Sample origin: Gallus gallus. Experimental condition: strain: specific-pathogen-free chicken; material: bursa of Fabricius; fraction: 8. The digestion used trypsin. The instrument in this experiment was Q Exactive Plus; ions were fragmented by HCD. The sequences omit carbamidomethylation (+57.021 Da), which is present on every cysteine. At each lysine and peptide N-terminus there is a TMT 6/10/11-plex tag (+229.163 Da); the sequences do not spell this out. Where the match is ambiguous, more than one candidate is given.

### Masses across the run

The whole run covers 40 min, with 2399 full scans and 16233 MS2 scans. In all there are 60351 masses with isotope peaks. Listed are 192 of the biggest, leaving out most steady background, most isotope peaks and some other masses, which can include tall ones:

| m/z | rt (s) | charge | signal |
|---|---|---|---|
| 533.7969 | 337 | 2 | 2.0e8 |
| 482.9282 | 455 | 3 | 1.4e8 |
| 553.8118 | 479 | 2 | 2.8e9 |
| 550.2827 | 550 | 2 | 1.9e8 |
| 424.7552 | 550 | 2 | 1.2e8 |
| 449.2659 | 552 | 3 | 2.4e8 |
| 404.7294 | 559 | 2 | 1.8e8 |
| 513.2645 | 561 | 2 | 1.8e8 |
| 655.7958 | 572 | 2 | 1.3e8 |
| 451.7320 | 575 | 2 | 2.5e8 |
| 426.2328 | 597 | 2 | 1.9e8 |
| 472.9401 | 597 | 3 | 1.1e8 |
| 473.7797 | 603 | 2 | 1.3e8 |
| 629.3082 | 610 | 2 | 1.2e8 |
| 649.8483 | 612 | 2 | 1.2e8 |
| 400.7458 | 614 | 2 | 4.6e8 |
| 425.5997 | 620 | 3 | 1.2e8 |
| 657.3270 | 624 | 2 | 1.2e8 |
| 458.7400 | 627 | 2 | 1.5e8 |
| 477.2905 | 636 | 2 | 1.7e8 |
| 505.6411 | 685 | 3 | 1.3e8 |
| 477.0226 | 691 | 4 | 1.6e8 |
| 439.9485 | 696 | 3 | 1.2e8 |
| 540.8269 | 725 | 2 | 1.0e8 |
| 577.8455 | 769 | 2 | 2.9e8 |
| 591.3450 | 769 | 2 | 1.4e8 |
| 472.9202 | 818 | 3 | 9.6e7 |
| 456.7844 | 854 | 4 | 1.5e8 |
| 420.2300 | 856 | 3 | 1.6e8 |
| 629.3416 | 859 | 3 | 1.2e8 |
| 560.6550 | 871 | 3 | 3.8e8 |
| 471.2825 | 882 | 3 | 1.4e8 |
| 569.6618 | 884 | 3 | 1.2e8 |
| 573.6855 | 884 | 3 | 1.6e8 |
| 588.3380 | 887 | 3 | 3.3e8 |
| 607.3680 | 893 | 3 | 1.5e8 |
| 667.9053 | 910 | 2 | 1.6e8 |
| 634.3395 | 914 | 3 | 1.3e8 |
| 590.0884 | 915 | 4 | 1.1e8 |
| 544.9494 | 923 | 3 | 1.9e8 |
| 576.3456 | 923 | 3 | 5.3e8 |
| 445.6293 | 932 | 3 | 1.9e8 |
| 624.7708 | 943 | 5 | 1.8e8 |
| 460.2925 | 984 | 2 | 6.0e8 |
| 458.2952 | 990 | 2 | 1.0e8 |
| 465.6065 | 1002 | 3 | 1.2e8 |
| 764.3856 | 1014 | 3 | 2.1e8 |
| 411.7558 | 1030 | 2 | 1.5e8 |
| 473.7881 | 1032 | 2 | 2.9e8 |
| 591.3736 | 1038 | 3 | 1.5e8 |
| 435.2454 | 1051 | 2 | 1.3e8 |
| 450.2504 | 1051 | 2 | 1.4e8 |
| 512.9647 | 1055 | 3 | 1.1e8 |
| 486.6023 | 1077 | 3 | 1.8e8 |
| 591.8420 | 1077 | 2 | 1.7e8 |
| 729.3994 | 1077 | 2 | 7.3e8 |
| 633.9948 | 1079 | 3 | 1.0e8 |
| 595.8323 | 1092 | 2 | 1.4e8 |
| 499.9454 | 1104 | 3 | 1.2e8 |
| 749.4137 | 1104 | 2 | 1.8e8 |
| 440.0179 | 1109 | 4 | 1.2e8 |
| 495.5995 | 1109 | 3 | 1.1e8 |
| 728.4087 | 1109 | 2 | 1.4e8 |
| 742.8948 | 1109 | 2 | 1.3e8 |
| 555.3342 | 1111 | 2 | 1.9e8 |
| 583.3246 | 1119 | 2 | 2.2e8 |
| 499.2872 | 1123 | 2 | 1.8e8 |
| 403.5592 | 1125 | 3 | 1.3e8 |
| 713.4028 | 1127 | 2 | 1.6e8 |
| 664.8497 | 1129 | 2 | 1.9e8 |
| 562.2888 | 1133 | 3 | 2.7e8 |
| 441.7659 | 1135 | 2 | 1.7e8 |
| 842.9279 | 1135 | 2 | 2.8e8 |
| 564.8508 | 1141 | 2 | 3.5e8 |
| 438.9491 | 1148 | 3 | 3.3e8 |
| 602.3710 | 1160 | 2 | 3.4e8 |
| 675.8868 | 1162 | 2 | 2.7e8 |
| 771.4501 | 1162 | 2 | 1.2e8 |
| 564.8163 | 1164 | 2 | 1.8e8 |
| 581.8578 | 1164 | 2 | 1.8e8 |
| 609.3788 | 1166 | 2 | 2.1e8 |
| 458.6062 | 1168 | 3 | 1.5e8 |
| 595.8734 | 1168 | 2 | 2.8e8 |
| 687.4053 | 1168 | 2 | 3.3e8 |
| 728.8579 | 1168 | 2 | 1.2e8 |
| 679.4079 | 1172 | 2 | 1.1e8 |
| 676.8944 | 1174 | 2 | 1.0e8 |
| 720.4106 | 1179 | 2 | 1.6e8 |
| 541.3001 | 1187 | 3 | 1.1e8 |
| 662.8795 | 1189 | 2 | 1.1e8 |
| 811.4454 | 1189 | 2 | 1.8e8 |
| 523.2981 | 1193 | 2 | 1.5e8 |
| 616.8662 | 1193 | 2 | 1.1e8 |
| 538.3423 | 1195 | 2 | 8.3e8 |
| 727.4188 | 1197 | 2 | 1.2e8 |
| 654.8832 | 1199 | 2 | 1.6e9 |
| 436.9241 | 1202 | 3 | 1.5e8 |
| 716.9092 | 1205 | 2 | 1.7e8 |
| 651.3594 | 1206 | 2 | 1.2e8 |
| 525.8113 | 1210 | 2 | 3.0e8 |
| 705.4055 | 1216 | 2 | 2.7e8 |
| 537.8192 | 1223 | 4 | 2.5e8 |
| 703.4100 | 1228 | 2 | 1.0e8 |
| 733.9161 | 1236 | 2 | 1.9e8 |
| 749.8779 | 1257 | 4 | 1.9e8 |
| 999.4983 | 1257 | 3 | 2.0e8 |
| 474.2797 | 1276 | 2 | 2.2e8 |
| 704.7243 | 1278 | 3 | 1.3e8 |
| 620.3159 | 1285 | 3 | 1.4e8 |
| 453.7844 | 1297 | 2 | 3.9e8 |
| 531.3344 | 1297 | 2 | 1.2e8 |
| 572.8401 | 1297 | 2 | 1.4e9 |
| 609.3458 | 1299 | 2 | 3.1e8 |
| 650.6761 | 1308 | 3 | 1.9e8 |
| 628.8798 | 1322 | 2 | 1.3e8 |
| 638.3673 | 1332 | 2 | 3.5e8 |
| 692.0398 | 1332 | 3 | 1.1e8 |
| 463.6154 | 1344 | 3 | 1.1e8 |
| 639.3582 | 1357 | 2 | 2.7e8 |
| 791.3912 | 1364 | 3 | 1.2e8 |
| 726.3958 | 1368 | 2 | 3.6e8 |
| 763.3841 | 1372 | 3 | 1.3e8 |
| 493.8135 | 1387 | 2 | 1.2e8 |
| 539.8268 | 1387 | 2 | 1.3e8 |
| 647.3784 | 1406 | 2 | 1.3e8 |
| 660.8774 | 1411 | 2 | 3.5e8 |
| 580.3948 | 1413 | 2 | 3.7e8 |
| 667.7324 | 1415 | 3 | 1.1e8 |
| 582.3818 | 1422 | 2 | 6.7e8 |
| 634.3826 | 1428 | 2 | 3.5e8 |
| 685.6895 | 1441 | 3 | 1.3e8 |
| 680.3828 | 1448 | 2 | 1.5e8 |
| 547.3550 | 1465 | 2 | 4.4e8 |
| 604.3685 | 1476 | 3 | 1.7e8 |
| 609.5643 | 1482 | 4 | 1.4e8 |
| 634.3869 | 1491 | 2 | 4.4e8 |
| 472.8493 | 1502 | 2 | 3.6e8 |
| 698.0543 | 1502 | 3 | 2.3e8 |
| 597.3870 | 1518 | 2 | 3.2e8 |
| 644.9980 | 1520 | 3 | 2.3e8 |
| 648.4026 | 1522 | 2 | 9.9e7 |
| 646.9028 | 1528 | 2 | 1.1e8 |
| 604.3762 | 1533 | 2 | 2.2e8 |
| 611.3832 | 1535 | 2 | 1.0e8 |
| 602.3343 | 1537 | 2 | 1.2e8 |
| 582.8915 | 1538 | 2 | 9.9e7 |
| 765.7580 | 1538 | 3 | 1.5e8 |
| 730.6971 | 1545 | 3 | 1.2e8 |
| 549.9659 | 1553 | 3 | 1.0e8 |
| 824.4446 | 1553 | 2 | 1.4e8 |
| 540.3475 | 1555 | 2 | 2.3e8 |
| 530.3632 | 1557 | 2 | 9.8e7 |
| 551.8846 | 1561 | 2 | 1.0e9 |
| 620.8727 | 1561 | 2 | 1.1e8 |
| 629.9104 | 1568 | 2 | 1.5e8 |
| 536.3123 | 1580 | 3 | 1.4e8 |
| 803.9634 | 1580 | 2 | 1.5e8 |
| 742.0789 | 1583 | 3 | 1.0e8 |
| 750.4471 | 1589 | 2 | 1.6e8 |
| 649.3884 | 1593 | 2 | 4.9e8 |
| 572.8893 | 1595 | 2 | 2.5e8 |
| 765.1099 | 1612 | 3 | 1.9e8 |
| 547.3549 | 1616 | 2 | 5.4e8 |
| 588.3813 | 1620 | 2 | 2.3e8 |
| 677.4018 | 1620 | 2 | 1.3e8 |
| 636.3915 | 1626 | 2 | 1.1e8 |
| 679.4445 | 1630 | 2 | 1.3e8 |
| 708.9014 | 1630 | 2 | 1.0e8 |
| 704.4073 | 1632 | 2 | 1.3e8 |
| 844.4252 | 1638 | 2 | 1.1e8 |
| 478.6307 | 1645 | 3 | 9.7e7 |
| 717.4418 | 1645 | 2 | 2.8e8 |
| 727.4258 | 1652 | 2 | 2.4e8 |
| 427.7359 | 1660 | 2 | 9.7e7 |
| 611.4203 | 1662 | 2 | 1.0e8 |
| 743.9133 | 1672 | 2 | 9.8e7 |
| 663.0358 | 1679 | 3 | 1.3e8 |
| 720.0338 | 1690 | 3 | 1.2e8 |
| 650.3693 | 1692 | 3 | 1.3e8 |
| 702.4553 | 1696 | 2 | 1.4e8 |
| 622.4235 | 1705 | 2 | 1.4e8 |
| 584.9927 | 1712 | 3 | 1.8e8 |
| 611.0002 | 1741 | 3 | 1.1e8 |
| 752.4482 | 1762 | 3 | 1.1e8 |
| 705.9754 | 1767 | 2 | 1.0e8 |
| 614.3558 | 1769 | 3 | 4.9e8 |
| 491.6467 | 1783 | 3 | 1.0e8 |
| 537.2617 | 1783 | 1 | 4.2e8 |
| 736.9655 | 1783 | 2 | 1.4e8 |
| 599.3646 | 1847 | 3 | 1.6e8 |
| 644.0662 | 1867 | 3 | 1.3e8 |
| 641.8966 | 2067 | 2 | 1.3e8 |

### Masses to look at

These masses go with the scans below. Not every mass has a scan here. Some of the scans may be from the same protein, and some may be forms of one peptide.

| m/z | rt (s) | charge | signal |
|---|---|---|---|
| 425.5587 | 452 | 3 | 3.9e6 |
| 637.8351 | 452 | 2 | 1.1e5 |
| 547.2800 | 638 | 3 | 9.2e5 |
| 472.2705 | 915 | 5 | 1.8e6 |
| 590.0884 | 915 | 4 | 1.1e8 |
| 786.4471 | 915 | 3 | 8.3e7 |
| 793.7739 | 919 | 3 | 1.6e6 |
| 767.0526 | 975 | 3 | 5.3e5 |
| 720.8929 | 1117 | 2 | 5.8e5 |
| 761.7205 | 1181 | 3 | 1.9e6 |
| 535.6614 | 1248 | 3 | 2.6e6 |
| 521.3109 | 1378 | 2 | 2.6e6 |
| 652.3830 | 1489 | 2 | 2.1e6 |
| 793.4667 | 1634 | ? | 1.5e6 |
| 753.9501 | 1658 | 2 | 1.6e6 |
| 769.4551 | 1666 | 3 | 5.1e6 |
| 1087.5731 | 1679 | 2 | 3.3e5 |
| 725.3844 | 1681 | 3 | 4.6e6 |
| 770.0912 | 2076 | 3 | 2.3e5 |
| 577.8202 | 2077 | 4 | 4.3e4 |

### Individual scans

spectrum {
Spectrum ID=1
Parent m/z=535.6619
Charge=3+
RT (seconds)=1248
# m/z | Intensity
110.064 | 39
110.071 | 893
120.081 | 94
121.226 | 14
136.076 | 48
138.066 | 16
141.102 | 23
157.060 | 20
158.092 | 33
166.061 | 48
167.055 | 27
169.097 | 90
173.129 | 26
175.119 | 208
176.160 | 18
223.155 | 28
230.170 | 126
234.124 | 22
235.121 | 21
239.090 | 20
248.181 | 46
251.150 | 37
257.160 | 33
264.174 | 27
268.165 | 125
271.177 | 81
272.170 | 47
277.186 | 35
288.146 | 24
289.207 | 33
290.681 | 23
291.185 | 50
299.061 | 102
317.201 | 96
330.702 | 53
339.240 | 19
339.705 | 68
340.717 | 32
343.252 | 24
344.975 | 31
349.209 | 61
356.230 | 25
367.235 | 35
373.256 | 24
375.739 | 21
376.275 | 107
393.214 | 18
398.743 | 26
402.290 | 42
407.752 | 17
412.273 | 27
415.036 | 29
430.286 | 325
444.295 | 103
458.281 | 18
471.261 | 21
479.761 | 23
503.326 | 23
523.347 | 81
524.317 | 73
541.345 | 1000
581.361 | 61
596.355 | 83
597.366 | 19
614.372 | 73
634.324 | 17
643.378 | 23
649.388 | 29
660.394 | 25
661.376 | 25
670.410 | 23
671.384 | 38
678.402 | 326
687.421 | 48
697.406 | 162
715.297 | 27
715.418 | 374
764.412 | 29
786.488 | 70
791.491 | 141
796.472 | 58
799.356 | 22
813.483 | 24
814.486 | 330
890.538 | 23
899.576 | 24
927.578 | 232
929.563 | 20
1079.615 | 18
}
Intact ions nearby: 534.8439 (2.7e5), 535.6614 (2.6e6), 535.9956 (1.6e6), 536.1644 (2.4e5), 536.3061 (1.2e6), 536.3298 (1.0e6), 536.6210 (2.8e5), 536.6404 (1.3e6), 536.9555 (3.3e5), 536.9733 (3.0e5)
Best candidate: SIPSTVIHPAVVR
Confidence: 0.99
From: Translation initiation factor eIF2B subunit delta (EIF2B4, A0A8V0Y022)
Fragment annotation:
110.071 imm. H
141.102 internal PA-CO
158.092 y1-NH3
169.097 internal PA
175.119 y1
223.155 internal IH-CO
230.170 cleaved tag
235.121 internal HP
251.150 internal IH
257.160 y2-NH3
268.165 internal PAV
271.177 y5++
289.207 a1
317.201 b1
339.705 y6++
356.230 y3-NH3
367.235 internal PAVV
373.256 y3
402.290 a2
412.273 b2-H2O
430.286 b2
444.295 y4
524.317 y5-NH3
541.345 y5
596.355 b4-H2O
614.372 b4
661.376 y6-NH3
678.402 y6
687.421 a5
697.406 b5-H2O
715.418 b5
786.488 a6
791.491 y7
796.472 b6-H2O
814.486 b6
899.576 a7
927.578 b7

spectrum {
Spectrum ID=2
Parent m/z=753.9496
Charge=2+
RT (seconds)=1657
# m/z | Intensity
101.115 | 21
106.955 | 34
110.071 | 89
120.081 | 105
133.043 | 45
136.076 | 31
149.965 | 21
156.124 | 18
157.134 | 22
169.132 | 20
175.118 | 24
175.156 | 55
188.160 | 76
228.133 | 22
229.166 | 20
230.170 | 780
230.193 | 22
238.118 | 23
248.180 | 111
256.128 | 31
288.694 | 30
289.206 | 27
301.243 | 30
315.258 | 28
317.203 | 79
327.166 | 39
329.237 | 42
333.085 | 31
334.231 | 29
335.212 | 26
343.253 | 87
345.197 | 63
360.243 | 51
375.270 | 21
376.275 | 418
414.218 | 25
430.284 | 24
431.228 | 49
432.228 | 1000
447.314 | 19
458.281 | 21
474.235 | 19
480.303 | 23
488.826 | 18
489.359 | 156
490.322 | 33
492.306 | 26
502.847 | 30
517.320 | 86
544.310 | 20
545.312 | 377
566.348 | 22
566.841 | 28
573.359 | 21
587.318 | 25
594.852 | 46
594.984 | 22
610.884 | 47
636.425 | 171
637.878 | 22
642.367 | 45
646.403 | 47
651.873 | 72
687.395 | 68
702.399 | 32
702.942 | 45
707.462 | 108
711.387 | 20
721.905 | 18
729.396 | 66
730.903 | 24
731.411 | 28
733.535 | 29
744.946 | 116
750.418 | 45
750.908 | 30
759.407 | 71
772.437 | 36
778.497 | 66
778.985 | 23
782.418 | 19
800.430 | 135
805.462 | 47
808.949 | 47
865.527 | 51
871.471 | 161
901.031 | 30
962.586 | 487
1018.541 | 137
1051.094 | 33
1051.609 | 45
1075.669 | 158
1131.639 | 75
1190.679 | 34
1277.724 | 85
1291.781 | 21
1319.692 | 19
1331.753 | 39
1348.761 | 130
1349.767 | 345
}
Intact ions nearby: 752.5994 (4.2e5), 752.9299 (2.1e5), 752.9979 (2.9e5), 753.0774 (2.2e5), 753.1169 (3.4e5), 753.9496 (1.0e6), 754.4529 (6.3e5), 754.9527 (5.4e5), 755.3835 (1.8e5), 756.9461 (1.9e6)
Best candidate: SDLPSAAFLK
Confidence: 0.99
From: DENN domain containing 2B (DENND2B, A0A8V0ZL81)
Fragment annotation:
120.081 imm. F
230.170 cleaved tag
238.118 internal PSA-H2O
256.128 internal PSA
289.206 a1
317.203 b1
327.166 internal PSAA
376.275 y1
414.218 b2-H2O
432.228 b2
474.235 internal PSAAF
489.359 y2
517.320 a3
545.312 b3
587.318 internal PSAAFL
636.425 y3
642.367 b4
707.462 y4
711.387 b5-H2O
729.396 b5
744.946 precursor-H2O++
772.437 a6
778.497 y5
782.418 b6-H2O
800.430 b6
865.527 y6
871.471 b7
962.586 y7
1018.541 b8
1075.669 y8
1131.639 b9
1190.679 y9

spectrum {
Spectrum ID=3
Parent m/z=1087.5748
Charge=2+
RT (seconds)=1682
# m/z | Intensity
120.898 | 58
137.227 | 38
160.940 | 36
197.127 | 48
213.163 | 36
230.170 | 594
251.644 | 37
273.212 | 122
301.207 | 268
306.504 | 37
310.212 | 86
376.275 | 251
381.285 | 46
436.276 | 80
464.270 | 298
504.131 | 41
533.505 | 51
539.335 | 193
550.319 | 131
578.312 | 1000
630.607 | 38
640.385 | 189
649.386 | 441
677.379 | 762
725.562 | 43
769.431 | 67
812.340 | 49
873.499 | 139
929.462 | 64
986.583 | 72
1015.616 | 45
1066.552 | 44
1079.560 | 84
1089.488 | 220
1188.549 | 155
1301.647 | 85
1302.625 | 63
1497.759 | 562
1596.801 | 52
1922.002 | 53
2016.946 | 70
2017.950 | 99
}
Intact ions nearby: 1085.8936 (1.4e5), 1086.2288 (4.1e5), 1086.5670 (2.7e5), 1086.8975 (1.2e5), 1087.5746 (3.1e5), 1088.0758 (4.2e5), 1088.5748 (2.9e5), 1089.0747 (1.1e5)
Best candidate: AYNVPVLVCCETYK
Confidence: 0.99
From: Translation initiation factor eIF2B subunit delta (EIF2B4, A0A8V0Y022)
Fragment annotation:
197.127 internal VP
230.170 cleaved tag
273.212 a1
301.207 b1
310.212 internal PVL
376.275 y1
436.276 a2
464.270 b2
539.335 y2
550.319 a3
578.312 b3
640.385 y3
649.386 a4
677.379 b4
769.431 y4
873.499 b6
929.462 y5
986.583 b7
1089.488 y6
1188.549 y7
1301.647 y8
1497.759 y10

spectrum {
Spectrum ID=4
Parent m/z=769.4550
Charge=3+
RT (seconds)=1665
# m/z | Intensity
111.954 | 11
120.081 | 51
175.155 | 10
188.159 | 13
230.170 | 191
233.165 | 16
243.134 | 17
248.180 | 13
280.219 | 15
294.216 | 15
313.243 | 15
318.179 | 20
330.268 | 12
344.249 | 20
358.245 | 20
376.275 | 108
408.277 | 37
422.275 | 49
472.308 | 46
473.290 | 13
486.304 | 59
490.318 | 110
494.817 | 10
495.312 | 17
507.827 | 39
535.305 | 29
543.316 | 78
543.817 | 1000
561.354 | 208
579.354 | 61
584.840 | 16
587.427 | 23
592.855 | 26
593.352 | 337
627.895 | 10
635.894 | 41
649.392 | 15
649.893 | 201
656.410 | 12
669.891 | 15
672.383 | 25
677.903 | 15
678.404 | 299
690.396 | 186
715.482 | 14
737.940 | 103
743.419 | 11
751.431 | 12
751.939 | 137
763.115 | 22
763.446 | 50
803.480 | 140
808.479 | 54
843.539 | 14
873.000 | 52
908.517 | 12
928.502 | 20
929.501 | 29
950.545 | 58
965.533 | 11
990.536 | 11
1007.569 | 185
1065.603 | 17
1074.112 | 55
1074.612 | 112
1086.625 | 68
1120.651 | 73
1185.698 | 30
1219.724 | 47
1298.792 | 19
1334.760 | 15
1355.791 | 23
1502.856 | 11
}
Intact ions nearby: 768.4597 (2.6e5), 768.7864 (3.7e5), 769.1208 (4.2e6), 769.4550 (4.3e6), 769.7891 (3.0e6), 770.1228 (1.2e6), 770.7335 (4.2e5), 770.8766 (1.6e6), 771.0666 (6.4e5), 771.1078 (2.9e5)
Best candidate: KQQQDVLGFLEANK at M+1
Confidence: 0.99
From: SH3 domain-binding glutamic acid-rich-like protein 1 (SH3BGRL, A0A8V0Z2K4)
Fragment annotation:
120.081 imm. F
230.170 cleaved tag
243.134 internal LE
294.216 b1++
318.179 internal LGF
358.245 b2++
376.275 y1
422.275 b3++
472.308 y2-H2O
473.290 y2-NH3
486.304 b4++
490.318 y2
535.305 b5-NH3++
543.817 b5++
561.354 y3
584.840 b6-NH3++
587.427 b1
593.352 b6++
649.893 b7++
669.891 b8-NH3++
672.383 y4-H2O
678.404 b8++
690.396 y4
715.482 b2
743.419 b9-NH3++
751.939 b9++
763.115 precursor-H2O+++
763.446 precursor-NH3+++
803.480 y5
808.479 b10++
843.539 b3
873.000 b11++
908.517 b12++
950.545 y6
965.533 b13++
990.536 y7-NH3
1007.569 y7
1086.625 b5
1120.651 y8
1185.698 b6
1219.724 y9
1334.760 y10
1355.791 b8
1502.856 b9

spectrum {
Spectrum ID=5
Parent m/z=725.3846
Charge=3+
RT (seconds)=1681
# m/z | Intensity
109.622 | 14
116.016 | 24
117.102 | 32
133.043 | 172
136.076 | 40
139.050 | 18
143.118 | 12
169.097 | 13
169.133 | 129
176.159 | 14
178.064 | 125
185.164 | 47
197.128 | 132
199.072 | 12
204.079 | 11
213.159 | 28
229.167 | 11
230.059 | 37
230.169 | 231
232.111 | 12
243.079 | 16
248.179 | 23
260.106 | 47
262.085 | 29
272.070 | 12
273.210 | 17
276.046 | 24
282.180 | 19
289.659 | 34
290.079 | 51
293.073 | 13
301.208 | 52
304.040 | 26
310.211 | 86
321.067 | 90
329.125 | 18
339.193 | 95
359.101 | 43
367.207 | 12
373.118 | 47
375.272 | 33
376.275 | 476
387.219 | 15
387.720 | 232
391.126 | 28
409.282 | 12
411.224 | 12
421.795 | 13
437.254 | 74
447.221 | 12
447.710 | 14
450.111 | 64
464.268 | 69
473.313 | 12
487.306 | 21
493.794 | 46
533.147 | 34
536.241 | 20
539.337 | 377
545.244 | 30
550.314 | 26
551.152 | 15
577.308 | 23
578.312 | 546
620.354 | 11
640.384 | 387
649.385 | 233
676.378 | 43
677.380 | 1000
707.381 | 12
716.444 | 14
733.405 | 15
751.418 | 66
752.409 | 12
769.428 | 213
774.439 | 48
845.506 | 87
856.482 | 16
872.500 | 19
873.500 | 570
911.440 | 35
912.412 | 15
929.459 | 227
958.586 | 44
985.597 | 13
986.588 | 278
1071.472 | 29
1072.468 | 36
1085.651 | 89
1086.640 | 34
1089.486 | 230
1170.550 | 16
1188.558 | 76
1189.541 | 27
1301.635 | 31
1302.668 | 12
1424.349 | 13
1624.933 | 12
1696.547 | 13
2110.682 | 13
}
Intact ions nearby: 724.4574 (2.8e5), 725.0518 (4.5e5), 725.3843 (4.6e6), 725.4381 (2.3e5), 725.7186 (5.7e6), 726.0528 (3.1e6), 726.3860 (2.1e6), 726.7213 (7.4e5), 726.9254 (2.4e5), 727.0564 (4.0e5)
Same neutral mass as scan 3, in a different charge state and at about the same time. Shared peaks include scan 3's y1, y2, y3, y4, y5, y6, y7 and y8.
Best candidate: AYNVPVLVCCETYK
Confidence: 0.99
From: Translation initiation factor eIF2B subunit delta (EIF2B4, A0A8V0Y022)
Fragment annotation:
133.043 imm. C(cam)
136.076 imm. Y
169.133 internal VP-CO
185.164 internal VL-CO
197.128 internal VP
213.159 internal VL
230.169 cleaved tag
232.111 internal VC-CO
260.106 internal VC
262.085 internal CE-CO
272.070 internal CE-H2O
273.210 a1
290.079 internal CE
293.073 internal CC-CO
301.208 b1
310.211 internal PVL
321.067 internal CC
373.118 internal CET-H2O
376.275 y1
391.126 internal CET
409.282 internal VPVL
450.111 internal CCE
464.268 b2
536.241 y6-H2O++
539.337 y2
545.244 y6++
550.314 a3
578.312 b3
640.384 y3
649.385 a4
677.380 b4
751.418 y4-H2O
769.428 y4
774.439 b5
845.506 a6
856.482 b6-NH3
873.500 b6
911.440 y5-H2O
929.459 y5
958.586 a7
986.588 b7
1071.472 y6-H2O
1072.468 y6-NH3
1085.651 b8
1089.486 y6
1170.550 y7-H2O
1188.558 y7
1301.635 y8

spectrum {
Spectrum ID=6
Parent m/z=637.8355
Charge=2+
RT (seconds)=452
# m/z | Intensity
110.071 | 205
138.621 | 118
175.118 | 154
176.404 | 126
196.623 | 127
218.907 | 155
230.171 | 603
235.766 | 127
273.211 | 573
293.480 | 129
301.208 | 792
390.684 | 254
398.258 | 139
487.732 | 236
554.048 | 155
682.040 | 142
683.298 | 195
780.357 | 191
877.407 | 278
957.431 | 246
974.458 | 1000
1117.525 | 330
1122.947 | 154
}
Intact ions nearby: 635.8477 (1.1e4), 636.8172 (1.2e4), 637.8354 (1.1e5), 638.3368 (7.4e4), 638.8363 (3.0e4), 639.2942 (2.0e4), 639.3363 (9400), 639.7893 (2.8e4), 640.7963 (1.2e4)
Best candidate: APPPPCHNR
Confidence: 0.98
From: Histidine-rich glycoprotein (HRG, A0A8V0YWP7)
Fragment annotation:
110.071 imm. H
175.118 y1
230.171 cleaved tag
273.211 a1
301.208 b1
390.684 y6++
398.258 b2
487.732 y8++
683.298 y5
780.357 y6
877.407 y7
957.431 y8-NH3
974.458 y8

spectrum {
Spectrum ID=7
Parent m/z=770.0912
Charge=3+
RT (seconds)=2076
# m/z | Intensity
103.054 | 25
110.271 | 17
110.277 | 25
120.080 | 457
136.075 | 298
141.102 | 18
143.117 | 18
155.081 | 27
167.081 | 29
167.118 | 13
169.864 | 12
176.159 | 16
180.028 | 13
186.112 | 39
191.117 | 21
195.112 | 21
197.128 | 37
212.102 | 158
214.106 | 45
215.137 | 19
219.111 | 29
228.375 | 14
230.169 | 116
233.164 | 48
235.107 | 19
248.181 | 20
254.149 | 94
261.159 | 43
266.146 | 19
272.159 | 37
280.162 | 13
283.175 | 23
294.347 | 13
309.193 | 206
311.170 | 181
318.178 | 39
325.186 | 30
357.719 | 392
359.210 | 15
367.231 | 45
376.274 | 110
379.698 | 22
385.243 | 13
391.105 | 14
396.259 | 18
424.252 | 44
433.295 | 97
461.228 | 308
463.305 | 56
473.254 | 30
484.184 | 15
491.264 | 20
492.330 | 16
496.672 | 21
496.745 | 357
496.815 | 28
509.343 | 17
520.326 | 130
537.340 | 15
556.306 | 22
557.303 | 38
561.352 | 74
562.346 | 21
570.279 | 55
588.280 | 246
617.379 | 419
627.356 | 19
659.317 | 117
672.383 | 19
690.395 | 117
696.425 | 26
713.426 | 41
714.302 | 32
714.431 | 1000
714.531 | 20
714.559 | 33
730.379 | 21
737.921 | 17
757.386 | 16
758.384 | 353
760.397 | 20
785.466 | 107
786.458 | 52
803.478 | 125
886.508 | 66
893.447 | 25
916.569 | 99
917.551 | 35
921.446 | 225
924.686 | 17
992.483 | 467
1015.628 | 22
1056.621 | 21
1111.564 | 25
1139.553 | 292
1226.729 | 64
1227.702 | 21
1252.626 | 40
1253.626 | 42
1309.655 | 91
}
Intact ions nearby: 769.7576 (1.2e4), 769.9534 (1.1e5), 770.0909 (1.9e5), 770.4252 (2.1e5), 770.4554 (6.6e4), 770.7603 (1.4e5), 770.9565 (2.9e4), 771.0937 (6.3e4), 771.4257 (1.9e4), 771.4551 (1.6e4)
Best candidate: ENN[+0.9840]AVYAFLGLTAPPGSK
Confidence: 0.95
From: SH3 domain-binding glutamic acid-rich-like protein 1 (SH3BGRL, A0A8V0Z2K4)
Fragment annotation:
120.080 imm. F
136.075 imm. Y
155.081 internal PG
167.118 internal PP-CO
191.117 internal AF-CO
195.112 internal PP
197.128 internal LT-H2O
215.137 internal LT
219.111 internal AF
230.169 cleaved tag
233.164 internal FL-CO
235.107 internal YA
254.149 internal GLT-H2O
261.159 internal FL
266.146 internal APP
272.159 internal GLT
309.193 y4++
318.178 internal FLG
357.719 y5++
359.210 b1
376.274 y1
385.243 internal LGLT
463.305 y2
473.254 b2
520.326 y3
588.280 b3
617.379 y4
659.317 b4
696.425 y5-H2O
714.431 y5
758.384 b5
785.466 y6
886.508 y7
893.447 a6
921.446 b6
992.483 b7
1056.621 y9
1139.553 b8
1252.626 b9
1253.626 b9 M+1
1309.655 b10

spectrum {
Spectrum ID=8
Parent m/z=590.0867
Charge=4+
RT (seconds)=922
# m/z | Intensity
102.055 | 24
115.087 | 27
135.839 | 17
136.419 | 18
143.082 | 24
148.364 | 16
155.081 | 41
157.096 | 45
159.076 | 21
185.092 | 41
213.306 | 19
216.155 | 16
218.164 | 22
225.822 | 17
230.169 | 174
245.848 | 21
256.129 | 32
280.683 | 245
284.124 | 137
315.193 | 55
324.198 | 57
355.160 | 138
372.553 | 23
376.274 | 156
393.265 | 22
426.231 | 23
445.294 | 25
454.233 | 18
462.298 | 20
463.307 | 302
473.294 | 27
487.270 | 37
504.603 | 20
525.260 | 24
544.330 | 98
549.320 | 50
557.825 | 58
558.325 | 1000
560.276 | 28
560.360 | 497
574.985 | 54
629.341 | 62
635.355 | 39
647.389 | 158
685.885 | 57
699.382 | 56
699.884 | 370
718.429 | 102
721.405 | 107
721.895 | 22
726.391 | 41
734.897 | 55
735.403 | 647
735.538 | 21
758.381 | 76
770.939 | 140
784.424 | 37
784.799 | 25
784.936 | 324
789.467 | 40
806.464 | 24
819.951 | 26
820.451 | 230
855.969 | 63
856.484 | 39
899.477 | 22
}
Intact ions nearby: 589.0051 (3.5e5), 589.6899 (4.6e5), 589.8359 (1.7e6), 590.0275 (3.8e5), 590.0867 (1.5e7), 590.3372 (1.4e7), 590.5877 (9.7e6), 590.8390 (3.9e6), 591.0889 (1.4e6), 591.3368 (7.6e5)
Best candidate: GEAAAEKPGEAVAASPSK
Confidence: 0.99
From: Myristoylated alanine-rich C-kinase substrate (MARCKS, P16527)
Fragment annotation:
102.055 imm. E
115.087 internal AA-CO
143.082 internal AA
155.081 internal PG
157.096 internal SP-CO
159.076 internal AS
185.092 internal SP
230.169 cleaved tag
256.129 internal ASP
280.683 y3++
284.124 internal PGE
315.193 y4-H2O++
324.198 y4++
355.160 internal PGEA
376.274 y1
445.294 y2-H2O
463.307 y2
487.270 b3
549.320 b7-H2O++
558.325 b7++
560.360 y3
629.341 b5
635.355 b9++
647.389 y4
699.884 b10++
718.429 y5
726.391 b11-H2O++
735.403 b11++
758.381 b6
784.936 b12++
789.467 y6
820.451 b13++
855.969 b14++
856.484 y13-NH3++
899.477 b15++

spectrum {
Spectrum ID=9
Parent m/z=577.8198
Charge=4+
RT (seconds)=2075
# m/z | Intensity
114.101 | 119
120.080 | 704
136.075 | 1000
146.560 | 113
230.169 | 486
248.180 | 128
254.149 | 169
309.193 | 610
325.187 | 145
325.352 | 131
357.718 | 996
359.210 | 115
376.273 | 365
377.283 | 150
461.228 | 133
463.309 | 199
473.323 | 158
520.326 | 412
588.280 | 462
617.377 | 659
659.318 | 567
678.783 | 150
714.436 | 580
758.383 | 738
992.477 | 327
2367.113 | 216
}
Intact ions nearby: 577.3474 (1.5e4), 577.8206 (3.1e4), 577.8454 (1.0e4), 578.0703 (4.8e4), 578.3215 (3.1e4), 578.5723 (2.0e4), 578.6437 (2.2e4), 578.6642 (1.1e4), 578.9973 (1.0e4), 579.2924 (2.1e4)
The same neutral mass as scan 7, at another charge and at about the same time. Shared peaks include scan 7's b7, y1, y2, y3, y4, y4++, y5 and y5++.
Best candidate: ENN[+0.9840]AVYAFLGLTAPPGSK
Confidence: 0.55
Alternatives: EN[+0.9840]NAVYAFLGLTAPPGSK - 0.40
From: SH3 domain-binding glutamic acid-rich-like protein 1 (SH3BGRL, A0A8V0Z2K4)
Fragment annotation under the best match:
120.080 imm. F
136.075 imm. Y
230.169 cleaved tag
309.193 y4++
357.718 y5++
359.210 b1
376.273 y1
463.309 y2
520.326 y3
588.280 b3
617.377 y4
659.318 b4
714.436 y5
758.383 b5
992.477 b7

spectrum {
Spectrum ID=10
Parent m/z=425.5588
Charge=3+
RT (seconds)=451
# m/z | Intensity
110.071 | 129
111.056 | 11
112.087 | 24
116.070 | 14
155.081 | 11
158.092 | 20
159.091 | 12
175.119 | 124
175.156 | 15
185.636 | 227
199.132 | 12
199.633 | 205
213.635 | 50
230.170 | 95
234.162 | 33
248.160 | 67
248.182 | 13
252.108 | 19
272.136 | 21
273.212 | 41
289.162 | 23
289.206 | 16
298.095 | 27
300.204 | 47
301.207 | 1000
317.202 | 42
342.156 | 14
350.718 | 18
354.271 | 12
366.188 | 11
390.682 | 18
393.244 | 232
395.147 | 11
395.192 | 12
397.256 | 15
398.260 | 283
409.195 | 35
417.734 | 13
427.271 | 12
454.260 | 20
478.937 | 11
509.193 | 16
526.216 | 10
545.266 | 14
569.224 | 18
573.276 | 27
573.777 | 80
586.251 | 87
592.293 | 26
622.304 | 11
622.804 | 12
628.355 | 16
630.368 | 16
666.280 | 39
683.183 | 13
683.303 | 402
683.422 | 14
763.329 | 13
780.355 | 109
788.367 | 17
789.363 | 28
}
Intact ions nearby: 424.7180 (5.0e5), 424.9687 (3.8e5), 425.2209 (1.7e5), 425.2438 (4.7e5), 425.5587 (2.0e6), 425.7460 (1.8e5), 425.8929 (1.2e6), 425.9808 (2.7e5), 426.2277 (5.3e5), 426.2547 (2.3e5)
Same neutral mass as scan 6, at another charge and at about the same time. Recurring here: scan 6's b1, b2, y1, y5, y6 and y6++.
Best candidate: APPPPCHNR
Confidence: 0.99
From: Histidine-rich glycoprotein (HRG, A0A8V0YWP7)
Fragment annotation:
110.071 imm. H
112.087 imm. R-NH3
158.092 y1-NH3
175.119 y1
230.170 cleaved tag
252.108 internal HN
272.136 y2-NH3
273.212 a1
289.162 y2
298.095 internal CH
301.207 b1
342.156 y5++
390.682 y6++
395.147 internal PCH
398.260 b2
409.195 y3-NH3
509.193 internal PCHN
569.224 y4-NH3
586.251 y4
666.280 y5-NH3
683.303 y5
763.329 y6-NH3
780.355 y6

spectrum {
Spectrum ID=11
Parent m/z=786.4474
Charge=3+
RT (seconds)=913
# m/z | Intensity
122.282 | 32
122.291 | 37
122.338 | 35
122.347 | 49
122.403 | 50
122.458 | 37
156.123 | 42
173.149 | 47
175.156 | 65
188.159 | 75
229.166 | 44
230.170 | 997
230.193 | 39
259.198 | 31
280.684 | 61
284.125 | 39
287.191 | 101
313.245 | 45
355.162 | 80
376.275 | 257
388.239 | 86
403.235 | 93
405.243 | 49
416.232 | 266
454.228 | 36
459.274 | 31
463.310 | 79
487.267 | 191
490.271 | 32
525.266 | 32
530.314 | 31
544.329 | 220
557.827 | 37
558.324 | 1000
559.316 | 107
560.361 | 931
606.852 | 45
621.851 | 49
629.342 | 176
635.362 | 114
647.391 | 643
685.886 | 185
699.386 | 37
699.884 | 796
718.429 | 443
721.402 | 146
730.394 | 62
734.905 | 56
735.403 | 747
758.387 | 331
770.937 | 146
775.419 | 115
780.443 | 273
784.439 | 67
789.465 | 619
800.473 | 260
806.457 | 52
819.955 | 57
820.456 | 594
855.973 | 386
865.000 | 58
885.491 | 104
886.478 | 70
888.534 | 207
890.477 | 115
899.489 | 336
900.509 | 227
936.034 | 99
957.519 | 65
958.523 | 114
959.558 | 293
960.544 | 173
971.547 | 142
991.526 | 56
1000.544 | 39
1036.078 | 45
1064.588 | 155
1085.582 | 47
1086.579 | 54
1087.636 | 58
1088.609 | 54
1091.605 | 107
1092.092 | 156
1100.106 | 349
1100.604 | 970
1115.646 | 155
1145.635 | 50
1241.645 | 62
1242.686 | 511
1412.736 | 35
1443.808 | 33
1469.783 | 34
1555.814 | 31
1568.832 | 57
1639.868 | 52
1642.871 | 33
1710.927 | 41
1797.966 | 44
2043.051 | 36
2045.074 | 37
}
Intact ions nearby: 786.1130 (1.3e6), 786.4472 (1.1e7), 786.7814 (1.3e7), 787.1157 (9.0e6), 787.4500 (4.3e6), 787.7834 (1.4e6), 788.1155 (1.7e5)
The same neutral mass as scan 8, at another charge and at about the same time. Recurring here: that scan's b15++, y1, y2, y3, y3++, y4, y5 and y6.
Best candidate: GEAAAEKPGEAVAASPSK
Confidence: 0.99
From: Myristoylated alanine-rich C-kinase substrate (MARCKS, P16527)
Fragment annotation:
230.170 cleaved tag
259.198 a1
280.684 y3++
284.125 internal PGE
287.191 b1
355.162 internal PGEA
376.275 y1
388.239 a2
416.232 b2
454.228 internal PGEAV
459.274 a3
463.310 y2
487.267 b3
525.266 internal PGEAVA
558.324 b7++
560.361 y3
606.852 b8++
621.851 y11++
629.342 b5
635.362 b9++
647.391 y4
699.884 b10++
718.429 y5
730.394 a6
735.403 b11++
758.387 b6
780.443 precursor-H2O+++
789.465 y6
800.473 y12++
820.456 b13++
855.973 b14++
865.000 y13++
888.534 y7
890.477 b15-H2O++
899.489 b15++
900.509 y14++
936.034 y15++
959.558 y8
971.547 y16++
991.526 b17++
1036.078 y17++
1088.609 y9
1115.646 b7
1145.635 y10
1242.686 y11
1469.783 b11
1710.927 b14
1797.966 b15

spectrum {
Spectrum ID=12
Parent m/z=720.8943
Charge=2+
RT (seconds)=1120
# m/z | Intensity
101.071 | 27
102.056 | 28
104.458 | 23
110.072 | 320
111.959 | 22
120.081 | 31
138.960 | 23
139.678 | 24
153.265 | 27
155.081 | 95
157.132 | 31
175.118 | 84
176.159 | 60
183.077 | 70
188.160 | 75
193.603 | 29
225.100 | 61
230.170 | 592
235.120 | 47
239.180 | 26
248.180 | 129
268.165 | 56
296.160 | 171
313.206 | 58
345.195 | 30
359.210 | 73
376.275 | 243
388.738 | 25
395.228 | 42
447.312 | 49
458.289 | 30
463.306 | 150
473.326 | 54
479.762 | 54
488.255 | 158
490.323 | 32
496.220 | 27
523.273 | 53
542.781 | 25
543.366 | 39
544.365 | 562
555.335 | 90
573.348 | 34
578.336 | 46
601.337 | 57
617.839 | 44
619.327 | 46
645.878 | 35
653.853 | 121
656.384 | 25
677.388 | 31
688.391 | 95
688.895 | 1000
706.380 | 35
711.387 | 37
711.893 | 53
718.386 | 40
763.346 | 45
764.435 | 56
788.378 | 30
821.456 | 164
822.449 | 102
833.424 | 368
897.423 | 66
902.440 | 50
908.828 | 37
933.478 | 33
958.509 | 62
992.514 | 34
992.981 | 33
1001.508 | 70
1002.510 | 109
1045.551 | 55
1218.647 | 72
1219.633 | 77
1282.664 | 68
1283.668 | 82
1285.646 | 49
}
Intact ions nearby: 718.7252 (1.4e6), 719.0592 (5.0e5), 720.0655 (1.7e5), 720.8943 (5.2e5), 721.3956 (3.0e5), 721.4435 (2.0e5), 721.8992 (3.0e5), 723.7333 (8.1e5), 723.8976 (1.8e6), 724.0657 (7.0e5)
Best candidate: M[+15.9949]LEYDPAK
Confidence: 0.35
From: Serine/threonine-protein kinase STK11 (STK11, Q0GGW5), if the peptide is right
Fragment annotation:
102.056 imm. E
230.170 cleaved tag
376.275 y1
447.312 y2
544.365 y3
555.335 b3-CH4SO
619.327 b3
688.895 precursor-CH4SO++
711.893 precursor-H2O++
822.449 y5
833.424 b5-CH4SO
897.423 b5
933.478 y6-H2O
1001.508 b7-CH4SO

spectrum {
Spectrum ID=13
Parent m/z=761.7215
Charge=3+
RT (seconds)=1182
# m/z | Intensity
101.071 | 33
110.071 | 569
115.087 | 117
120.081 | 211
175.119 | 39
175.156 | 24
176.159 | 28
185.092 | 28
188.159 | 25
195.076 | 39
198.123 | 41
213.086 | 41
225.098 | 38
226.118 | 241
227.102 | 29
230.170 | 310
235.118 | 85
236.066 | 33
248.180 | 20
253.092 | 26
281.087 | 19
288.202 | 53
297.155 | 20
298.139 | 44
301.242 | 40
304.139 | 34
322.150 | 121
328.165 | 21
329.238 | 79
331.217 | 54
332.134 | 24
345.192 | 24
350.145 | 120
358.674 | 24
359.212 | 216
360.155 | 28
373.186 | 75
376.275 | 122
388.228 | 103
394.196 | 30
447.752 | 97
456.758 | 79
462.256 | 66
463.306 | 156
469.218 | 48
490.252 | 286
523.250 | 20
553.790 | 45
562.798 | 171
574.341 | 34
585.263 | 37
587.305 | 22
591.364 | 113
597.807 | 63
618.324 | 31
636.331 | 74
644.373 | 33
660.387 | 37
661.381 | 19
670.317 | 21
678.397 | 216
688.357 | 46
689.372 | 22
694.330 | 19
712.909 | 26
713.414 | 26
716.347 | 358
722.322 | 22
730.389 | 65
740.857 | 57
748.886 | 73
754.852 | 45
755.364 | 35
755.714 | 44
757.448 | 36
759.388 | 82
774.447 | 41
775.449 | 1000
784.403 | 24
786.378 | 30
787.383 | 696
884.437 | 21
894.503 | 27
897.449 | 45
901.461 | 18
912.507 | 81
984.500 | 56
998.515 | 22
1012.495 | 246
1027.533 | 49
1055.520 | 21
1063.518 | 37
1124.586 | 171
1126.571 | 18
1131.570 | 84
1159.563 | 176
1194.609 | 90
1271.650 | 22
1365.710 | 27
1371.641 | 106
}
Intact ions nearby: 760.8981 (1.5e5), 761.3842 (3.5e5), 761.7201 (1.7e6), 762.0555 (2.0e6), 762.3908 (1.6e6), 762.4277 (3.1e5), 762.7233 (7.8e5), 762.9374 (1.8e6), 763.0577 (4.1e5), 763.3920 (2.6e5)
Best candidate: EMPEAPQFPDHPSQSK
Confidence: 0.99
From: Histidine-rich glycoprotein (HRG, A0A8V0YWP7)
Fragment annotation:
101.071 imm. Q
110.071 imm. H
120.081 imm. F
185.092 internal PS
198.123 internal PQ-CO
213.086 internal PD
225.098 internal DH-CO
226.118 internal PQ
227.102 internal PE
230.170 cleaved tag
235.118 internal HP
253.092 internal DH
297.155 internal APQ
298.139 internal PEA
304.139 internal HPS-H2O
322.150 internal HPS
331.217 a1
350.145 internal PDH
359.212 b1
360.155 internal FPD
373.186 internal PQF
376.275 y1
388.228 y5++
447.752 y6-H2O++
456.758 y6++
462.256 a2
463.306 y2
490.252 b2
523.250 internal PEAPQ
553.790 y8-H2O++
562.798 y8++
574.341 y3-NH3
585.263 internal PQFPD
587.305 b3
591.364 y3
636.331 y9++
660.387 y4-H2O
670.317 internal PEAPQF
678.397 y4
688.357 a4
716.347 b4
722.322 internal PQFPDH
748.886 y11++
754.852 b11++
755.714 precursor-H2O+++
759.388 a5
775.449 y5
784.403 y12++
787.383 b5
884.437 b6
894.503 y6-H2O
897.449 y14++
912.507 y6
984.500 a7
1012.495 b7
1027.533 y7
1124.586 y8
1131.570 a8
1159.563 b8
1271.650 y9
1371.641 b10

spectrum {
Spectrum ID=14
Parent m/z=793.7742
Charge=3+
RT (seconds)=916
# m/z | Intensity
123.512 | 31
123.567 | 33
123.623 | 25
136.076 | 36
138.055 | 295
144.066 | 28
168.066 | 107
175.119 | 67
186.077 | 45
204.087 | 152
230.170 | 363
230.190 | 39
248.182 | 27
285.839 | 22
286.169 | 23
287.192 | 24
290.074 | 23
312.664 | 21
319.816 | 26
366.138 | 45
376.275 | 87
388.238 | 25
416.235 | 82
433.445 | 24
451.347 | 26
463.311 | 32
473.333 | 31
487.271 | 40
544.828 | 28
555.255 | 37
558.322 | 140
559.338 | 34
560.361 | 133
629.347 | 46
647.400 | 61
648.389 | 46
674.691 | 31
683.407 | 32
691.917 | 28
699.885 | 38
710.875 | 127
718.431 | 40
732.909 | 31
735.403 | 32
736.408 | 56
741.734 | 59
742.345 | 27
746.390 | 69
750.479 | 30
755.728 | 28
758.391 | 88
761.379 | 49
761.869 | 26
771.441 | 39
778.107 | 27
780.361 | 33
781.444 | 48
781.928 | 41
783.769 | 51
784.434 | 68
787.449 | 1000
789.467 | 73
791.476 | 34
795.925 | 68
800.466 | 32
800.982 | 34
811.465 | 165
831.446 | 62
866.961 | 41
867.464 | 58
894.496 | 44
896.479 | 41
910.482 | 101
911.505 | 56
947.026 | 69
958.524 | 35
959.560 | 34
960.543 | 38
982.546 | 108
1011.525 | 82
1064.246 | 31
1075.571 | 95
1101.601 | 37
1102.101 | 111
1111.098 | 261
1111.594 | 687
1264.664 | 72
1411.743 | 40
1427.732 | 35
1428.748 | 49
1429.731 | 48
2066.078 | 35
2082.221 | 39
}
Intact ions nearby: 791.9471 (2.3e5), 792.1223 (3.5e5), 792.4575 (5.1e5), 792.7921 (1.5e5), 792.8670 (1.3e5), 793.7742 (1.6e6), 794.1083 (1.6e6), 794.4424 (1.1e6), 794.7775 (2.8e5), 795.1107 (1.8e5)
Compared with scan 11, this peptide measures about 21.98 Da heavier. The peaks in common include that scan's b7++, y1, y2, y3, y4, y5, y6 and y8. Shifted by that mass, divided by the ion's charge: scan 11's b10++ to 710.875, b11++ to 746.390, b13++ to 831.446, b14++ to 866.961, b15++ to 910.482.
Best candidate: GEAAAEKPGEAVAASPSK, carrying a sodium ion in place of a proton (+21.982 Da) at an undetermined site
Confidence: 0.90
From: Myristoylated alanine-rich C-kinase substrate (MARCKS, P16527)
Fragment annotation:
230.170 cleaved tag
287.192 b1
376.275 y1
388.238 a2
416.235 b2
463.311 y2
487.271 b3
558.322 b7++
560.361 y3
629.347 b5
647.400 y4
710.875 b10++
718.431 y5
746.390 b11++
758.391 b6
789.467 y6
795.925 b12++
811.465 y12++
831.446 b13++
866.961 b14++
867.464 y13-NH3++
910.482 b15++
911.505 y14++
947.026 y15++
959.560 y8
982.546 y16++
1264.664 y11

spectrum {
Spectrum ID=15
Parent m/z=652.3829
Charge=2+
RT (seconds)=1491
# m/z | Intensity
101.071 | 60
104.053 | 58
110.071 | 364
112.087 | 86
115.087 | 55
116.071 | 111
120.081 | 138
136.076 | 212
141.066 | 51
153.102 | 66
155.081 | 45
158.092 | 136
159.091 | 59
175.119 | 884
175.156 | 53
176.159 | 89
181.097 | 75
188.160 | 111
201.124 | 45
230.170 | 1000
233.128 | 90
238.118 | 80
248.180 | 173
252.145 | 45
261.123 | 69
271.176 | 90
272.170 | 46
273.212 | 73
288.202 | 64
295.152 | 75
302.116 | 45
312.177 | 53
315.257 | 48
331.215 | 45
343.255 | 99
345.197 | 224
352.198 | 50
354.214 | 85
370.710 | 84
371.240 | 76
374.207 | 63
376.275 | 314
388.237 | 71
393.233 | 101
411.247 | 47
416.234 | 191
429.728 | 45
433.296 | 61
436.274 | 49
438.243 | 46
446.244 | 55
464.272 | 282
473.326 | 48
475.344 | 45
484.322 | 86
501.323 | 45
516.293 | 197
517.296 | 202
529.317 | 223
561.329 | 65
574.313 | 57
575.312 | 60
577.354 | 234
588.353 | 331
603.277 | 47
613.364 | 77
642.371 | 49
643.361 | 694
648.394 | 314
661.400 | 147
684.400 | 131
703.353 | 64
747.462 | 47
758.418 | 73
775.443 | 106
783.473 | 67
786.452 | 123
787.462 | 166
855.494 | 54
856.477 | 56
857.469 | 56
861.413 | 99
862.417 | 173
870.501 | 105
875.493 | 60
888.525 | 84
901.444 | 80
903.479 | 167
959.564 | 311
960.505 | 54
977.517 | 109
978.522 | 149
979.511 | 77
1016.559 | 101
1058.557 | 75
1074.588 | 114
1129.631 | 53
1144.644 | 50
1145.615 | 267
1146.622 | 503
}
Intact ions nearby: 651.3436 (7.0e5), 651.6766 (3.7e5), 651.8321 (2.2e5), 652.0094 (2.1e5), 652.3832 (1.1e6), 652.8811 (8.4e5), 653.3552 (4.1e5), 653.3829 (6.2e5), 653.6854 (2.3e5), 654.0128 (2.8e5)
Best candidate: DAINPYLLR
Confidence: 0.99
From: DNA excision repair protein ERCC-6 (ERCC6, A0A8V0ZFC4)
Fragment annotation:
112.087 imm. R-NH3
136.076 imm. Y
158.092 y1-NH3
175.119 y1
230.170 cleaved tag
271.176 y2-NH3
288.202 y2
345.197 b1
374.207 internal PYL
388.237 a2
416.234 b2
501.323 a3
529.317 b3
643.361 b4
661.400 y5
758.418 y6-NH3
775.443 y6
888.525 y7
903.479 b6
959.564 y8
1016.559 b7
1129.631 b8

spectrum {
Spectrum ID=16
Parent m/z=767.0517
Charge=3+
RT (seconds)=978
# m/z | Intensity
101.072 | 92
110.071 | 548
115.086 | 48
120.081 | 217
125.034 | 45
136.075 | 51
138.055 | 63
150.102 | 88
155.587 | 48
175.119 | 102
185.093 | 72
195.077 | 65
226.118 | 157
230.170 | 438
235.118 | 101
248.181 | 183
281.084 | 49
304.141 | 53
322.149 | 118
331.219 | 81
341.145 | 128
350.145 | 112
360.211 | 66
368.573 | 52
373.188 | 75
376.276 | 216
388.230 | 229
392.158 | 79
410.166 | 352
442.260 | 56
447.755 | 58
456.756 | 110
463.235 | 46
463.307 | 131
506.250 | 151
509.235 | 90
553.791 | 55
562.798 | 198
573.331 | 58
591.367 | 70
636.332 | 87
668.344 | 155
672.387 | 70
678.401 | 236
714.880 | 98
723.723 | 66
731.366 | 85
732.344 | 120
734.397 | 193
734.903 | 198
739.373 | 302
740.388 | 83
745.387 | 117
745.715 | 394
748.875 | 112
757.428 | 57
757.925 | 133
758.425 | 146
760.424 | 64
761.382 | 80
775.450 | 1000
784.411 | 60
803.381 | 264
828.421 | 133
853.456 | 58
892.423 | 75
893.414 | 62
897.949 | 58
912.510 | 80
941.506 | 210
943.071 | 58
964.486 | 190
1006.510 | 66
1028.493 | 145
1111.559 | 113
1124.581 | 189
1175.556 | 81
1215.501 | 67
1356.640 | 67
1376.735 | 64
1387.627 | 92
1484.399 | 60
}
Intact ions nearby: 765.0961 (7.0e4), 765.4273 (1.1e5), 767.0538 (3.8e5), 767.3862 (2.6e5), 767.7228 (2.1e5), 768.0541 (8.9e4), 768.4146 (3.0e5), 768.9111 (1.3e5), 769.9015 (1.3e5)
Relative to scan 13, this peptide measures about 15.99 Da heavier. The peaks in common include scan 13's y5, y5++, y6, y6++, y8, y8++, y9++ and y12++. Shifted by that mass: that scan's b2 to 506.250, b4 to 732.344, b5 to 803.381, b7 to 1028.493, b8 to 1175.556.
Best candidate: EM[+15.9949]PEAPQFPDHPSQSK
Confidence: 0.99
From: Histidine-rich glycoprotein (HRG, A0A8V0YWP7)
Fragment annotation:
101.072 imm. Q
110.071 imm. H
120.081 imm. F
185.093 internal PS
226.118 internal PQ
230.170 cleaved tag
235.118 internal HP
304.141 internal HPS-H2O
322.149 internal HPS
331.219 a1
350.145 internal PDH
373.188 internal PQF
376.276 y1
388.230 y5++
447.755 y6-H2O++
456.756 y6++
463.307 y2
506.250 b2
553.791 y8-H2O++
562.798 y8++
591.367 y3
636.332 y9++
668.344 b4-CH4SO
678.401 y4
732.344 b4
745.715 precursor-CH4SO+++
758.425 y5-NH3
761.382 precursor-NH3+++
775.450 y5
784.411 y12++
803.381 b5
912.510 y6
1028.493 b7
1111.559 b8-CH4SO
1124.581 y8
1175.556 b8
1387.627 b10

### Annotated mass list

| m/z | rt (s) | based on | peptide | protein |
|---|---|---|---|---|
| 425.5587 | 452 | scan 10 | APPPPCHNR | HRG |
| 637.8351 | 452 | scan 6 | APPPPCHNR | HRG |
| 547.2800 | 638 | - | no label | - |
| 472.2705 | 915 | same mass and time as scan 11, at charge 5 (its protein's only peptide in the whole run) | GEAAAEKPGEAVAASPSK | MARCKS (rests on one peptide) |
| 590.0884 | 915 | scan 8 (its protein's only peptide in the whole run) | GEAAAEKPGEAVAASPSK | MARCKS (rests on one peptide) |
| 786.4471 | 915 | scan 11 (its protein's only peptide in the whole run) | GEAAAEKPGEAVAASPSK | MARCKS (rests on one peptide) |
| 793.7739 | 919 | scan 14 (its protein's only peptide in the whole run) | GEAAAEKPGEAVAASPSK and a sodium ion in place of a proton (+21.982 Da), position not fixed by the fragments | MARCKS (rests on one peptide) |
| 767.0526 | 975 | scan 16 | EM[+15.9949]PEAPQFPDHPSQSK | HRG |
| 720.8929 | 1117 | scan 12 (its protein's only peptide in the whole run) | M[+15.9949]LEYDPAK (only a guess) | STK11, if the peptide is right (rests on one peptide) |
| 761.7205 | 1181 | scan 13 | EMPEAPQFPDHPSQSK | HRG |
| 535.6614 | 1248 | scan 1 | SIPSTVIHPAVVR | EIF2B4 |
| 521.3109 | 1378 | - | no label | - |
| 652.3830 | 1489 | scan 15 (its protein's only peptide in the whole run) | DAINPYLLR | ERCC6 (rests on one peptide) |
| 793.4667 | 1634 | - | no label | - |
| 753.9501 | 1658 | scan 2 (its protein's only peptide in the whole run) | SDLPSAAFLK | DENND2B (rests on one peptide) |
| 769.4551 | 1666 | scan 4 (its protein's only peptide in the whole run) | KQQQDVLGFLEANK at M+1 | SH3BGRL (rests on one peptide) |
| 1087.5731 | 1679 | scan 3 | AYNVPVLVCCETYK | EIF2B4 |
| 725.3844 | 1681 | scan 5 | AYNVPVLVCCETYK | EIF2B4 |
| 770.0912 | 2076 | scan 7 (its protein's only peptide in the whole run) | ENN[+0.9840]AVYAFLGLTAPPGSK | SH3BGRL (rests on one peptide) |
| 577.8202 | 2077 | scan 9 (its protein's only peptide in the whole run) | ENN[+0.9840]AVYAFLGLTAPPGSK (site uncertain) | SH3BGRL (rests on one peptide) |

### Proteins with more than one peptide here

- Scans 1, 3 and 5: 2 peptides of Translation initiation factor eIF2B subunit delta (EIF2B4, A0A8V0Y022). These scans cover residues 419-431 and 652-665 of its 747 residues.
- Scans 4, 7 and 9: 2 peptides of SH3 domain-binding glutamic acid-rich-like protein 1 (SH3BGRL, A0A8V0Z2K4). These scans cover residues 32-45 and 101-118 of its 128 residues.
- Scans 6, 10, 13 and 16: 2 peptides of Histidine-rich glycoprotein (HRG, A0A8V0YWP7). These scans cover residues 317-325 and 1129-1144 of its 1171 residues.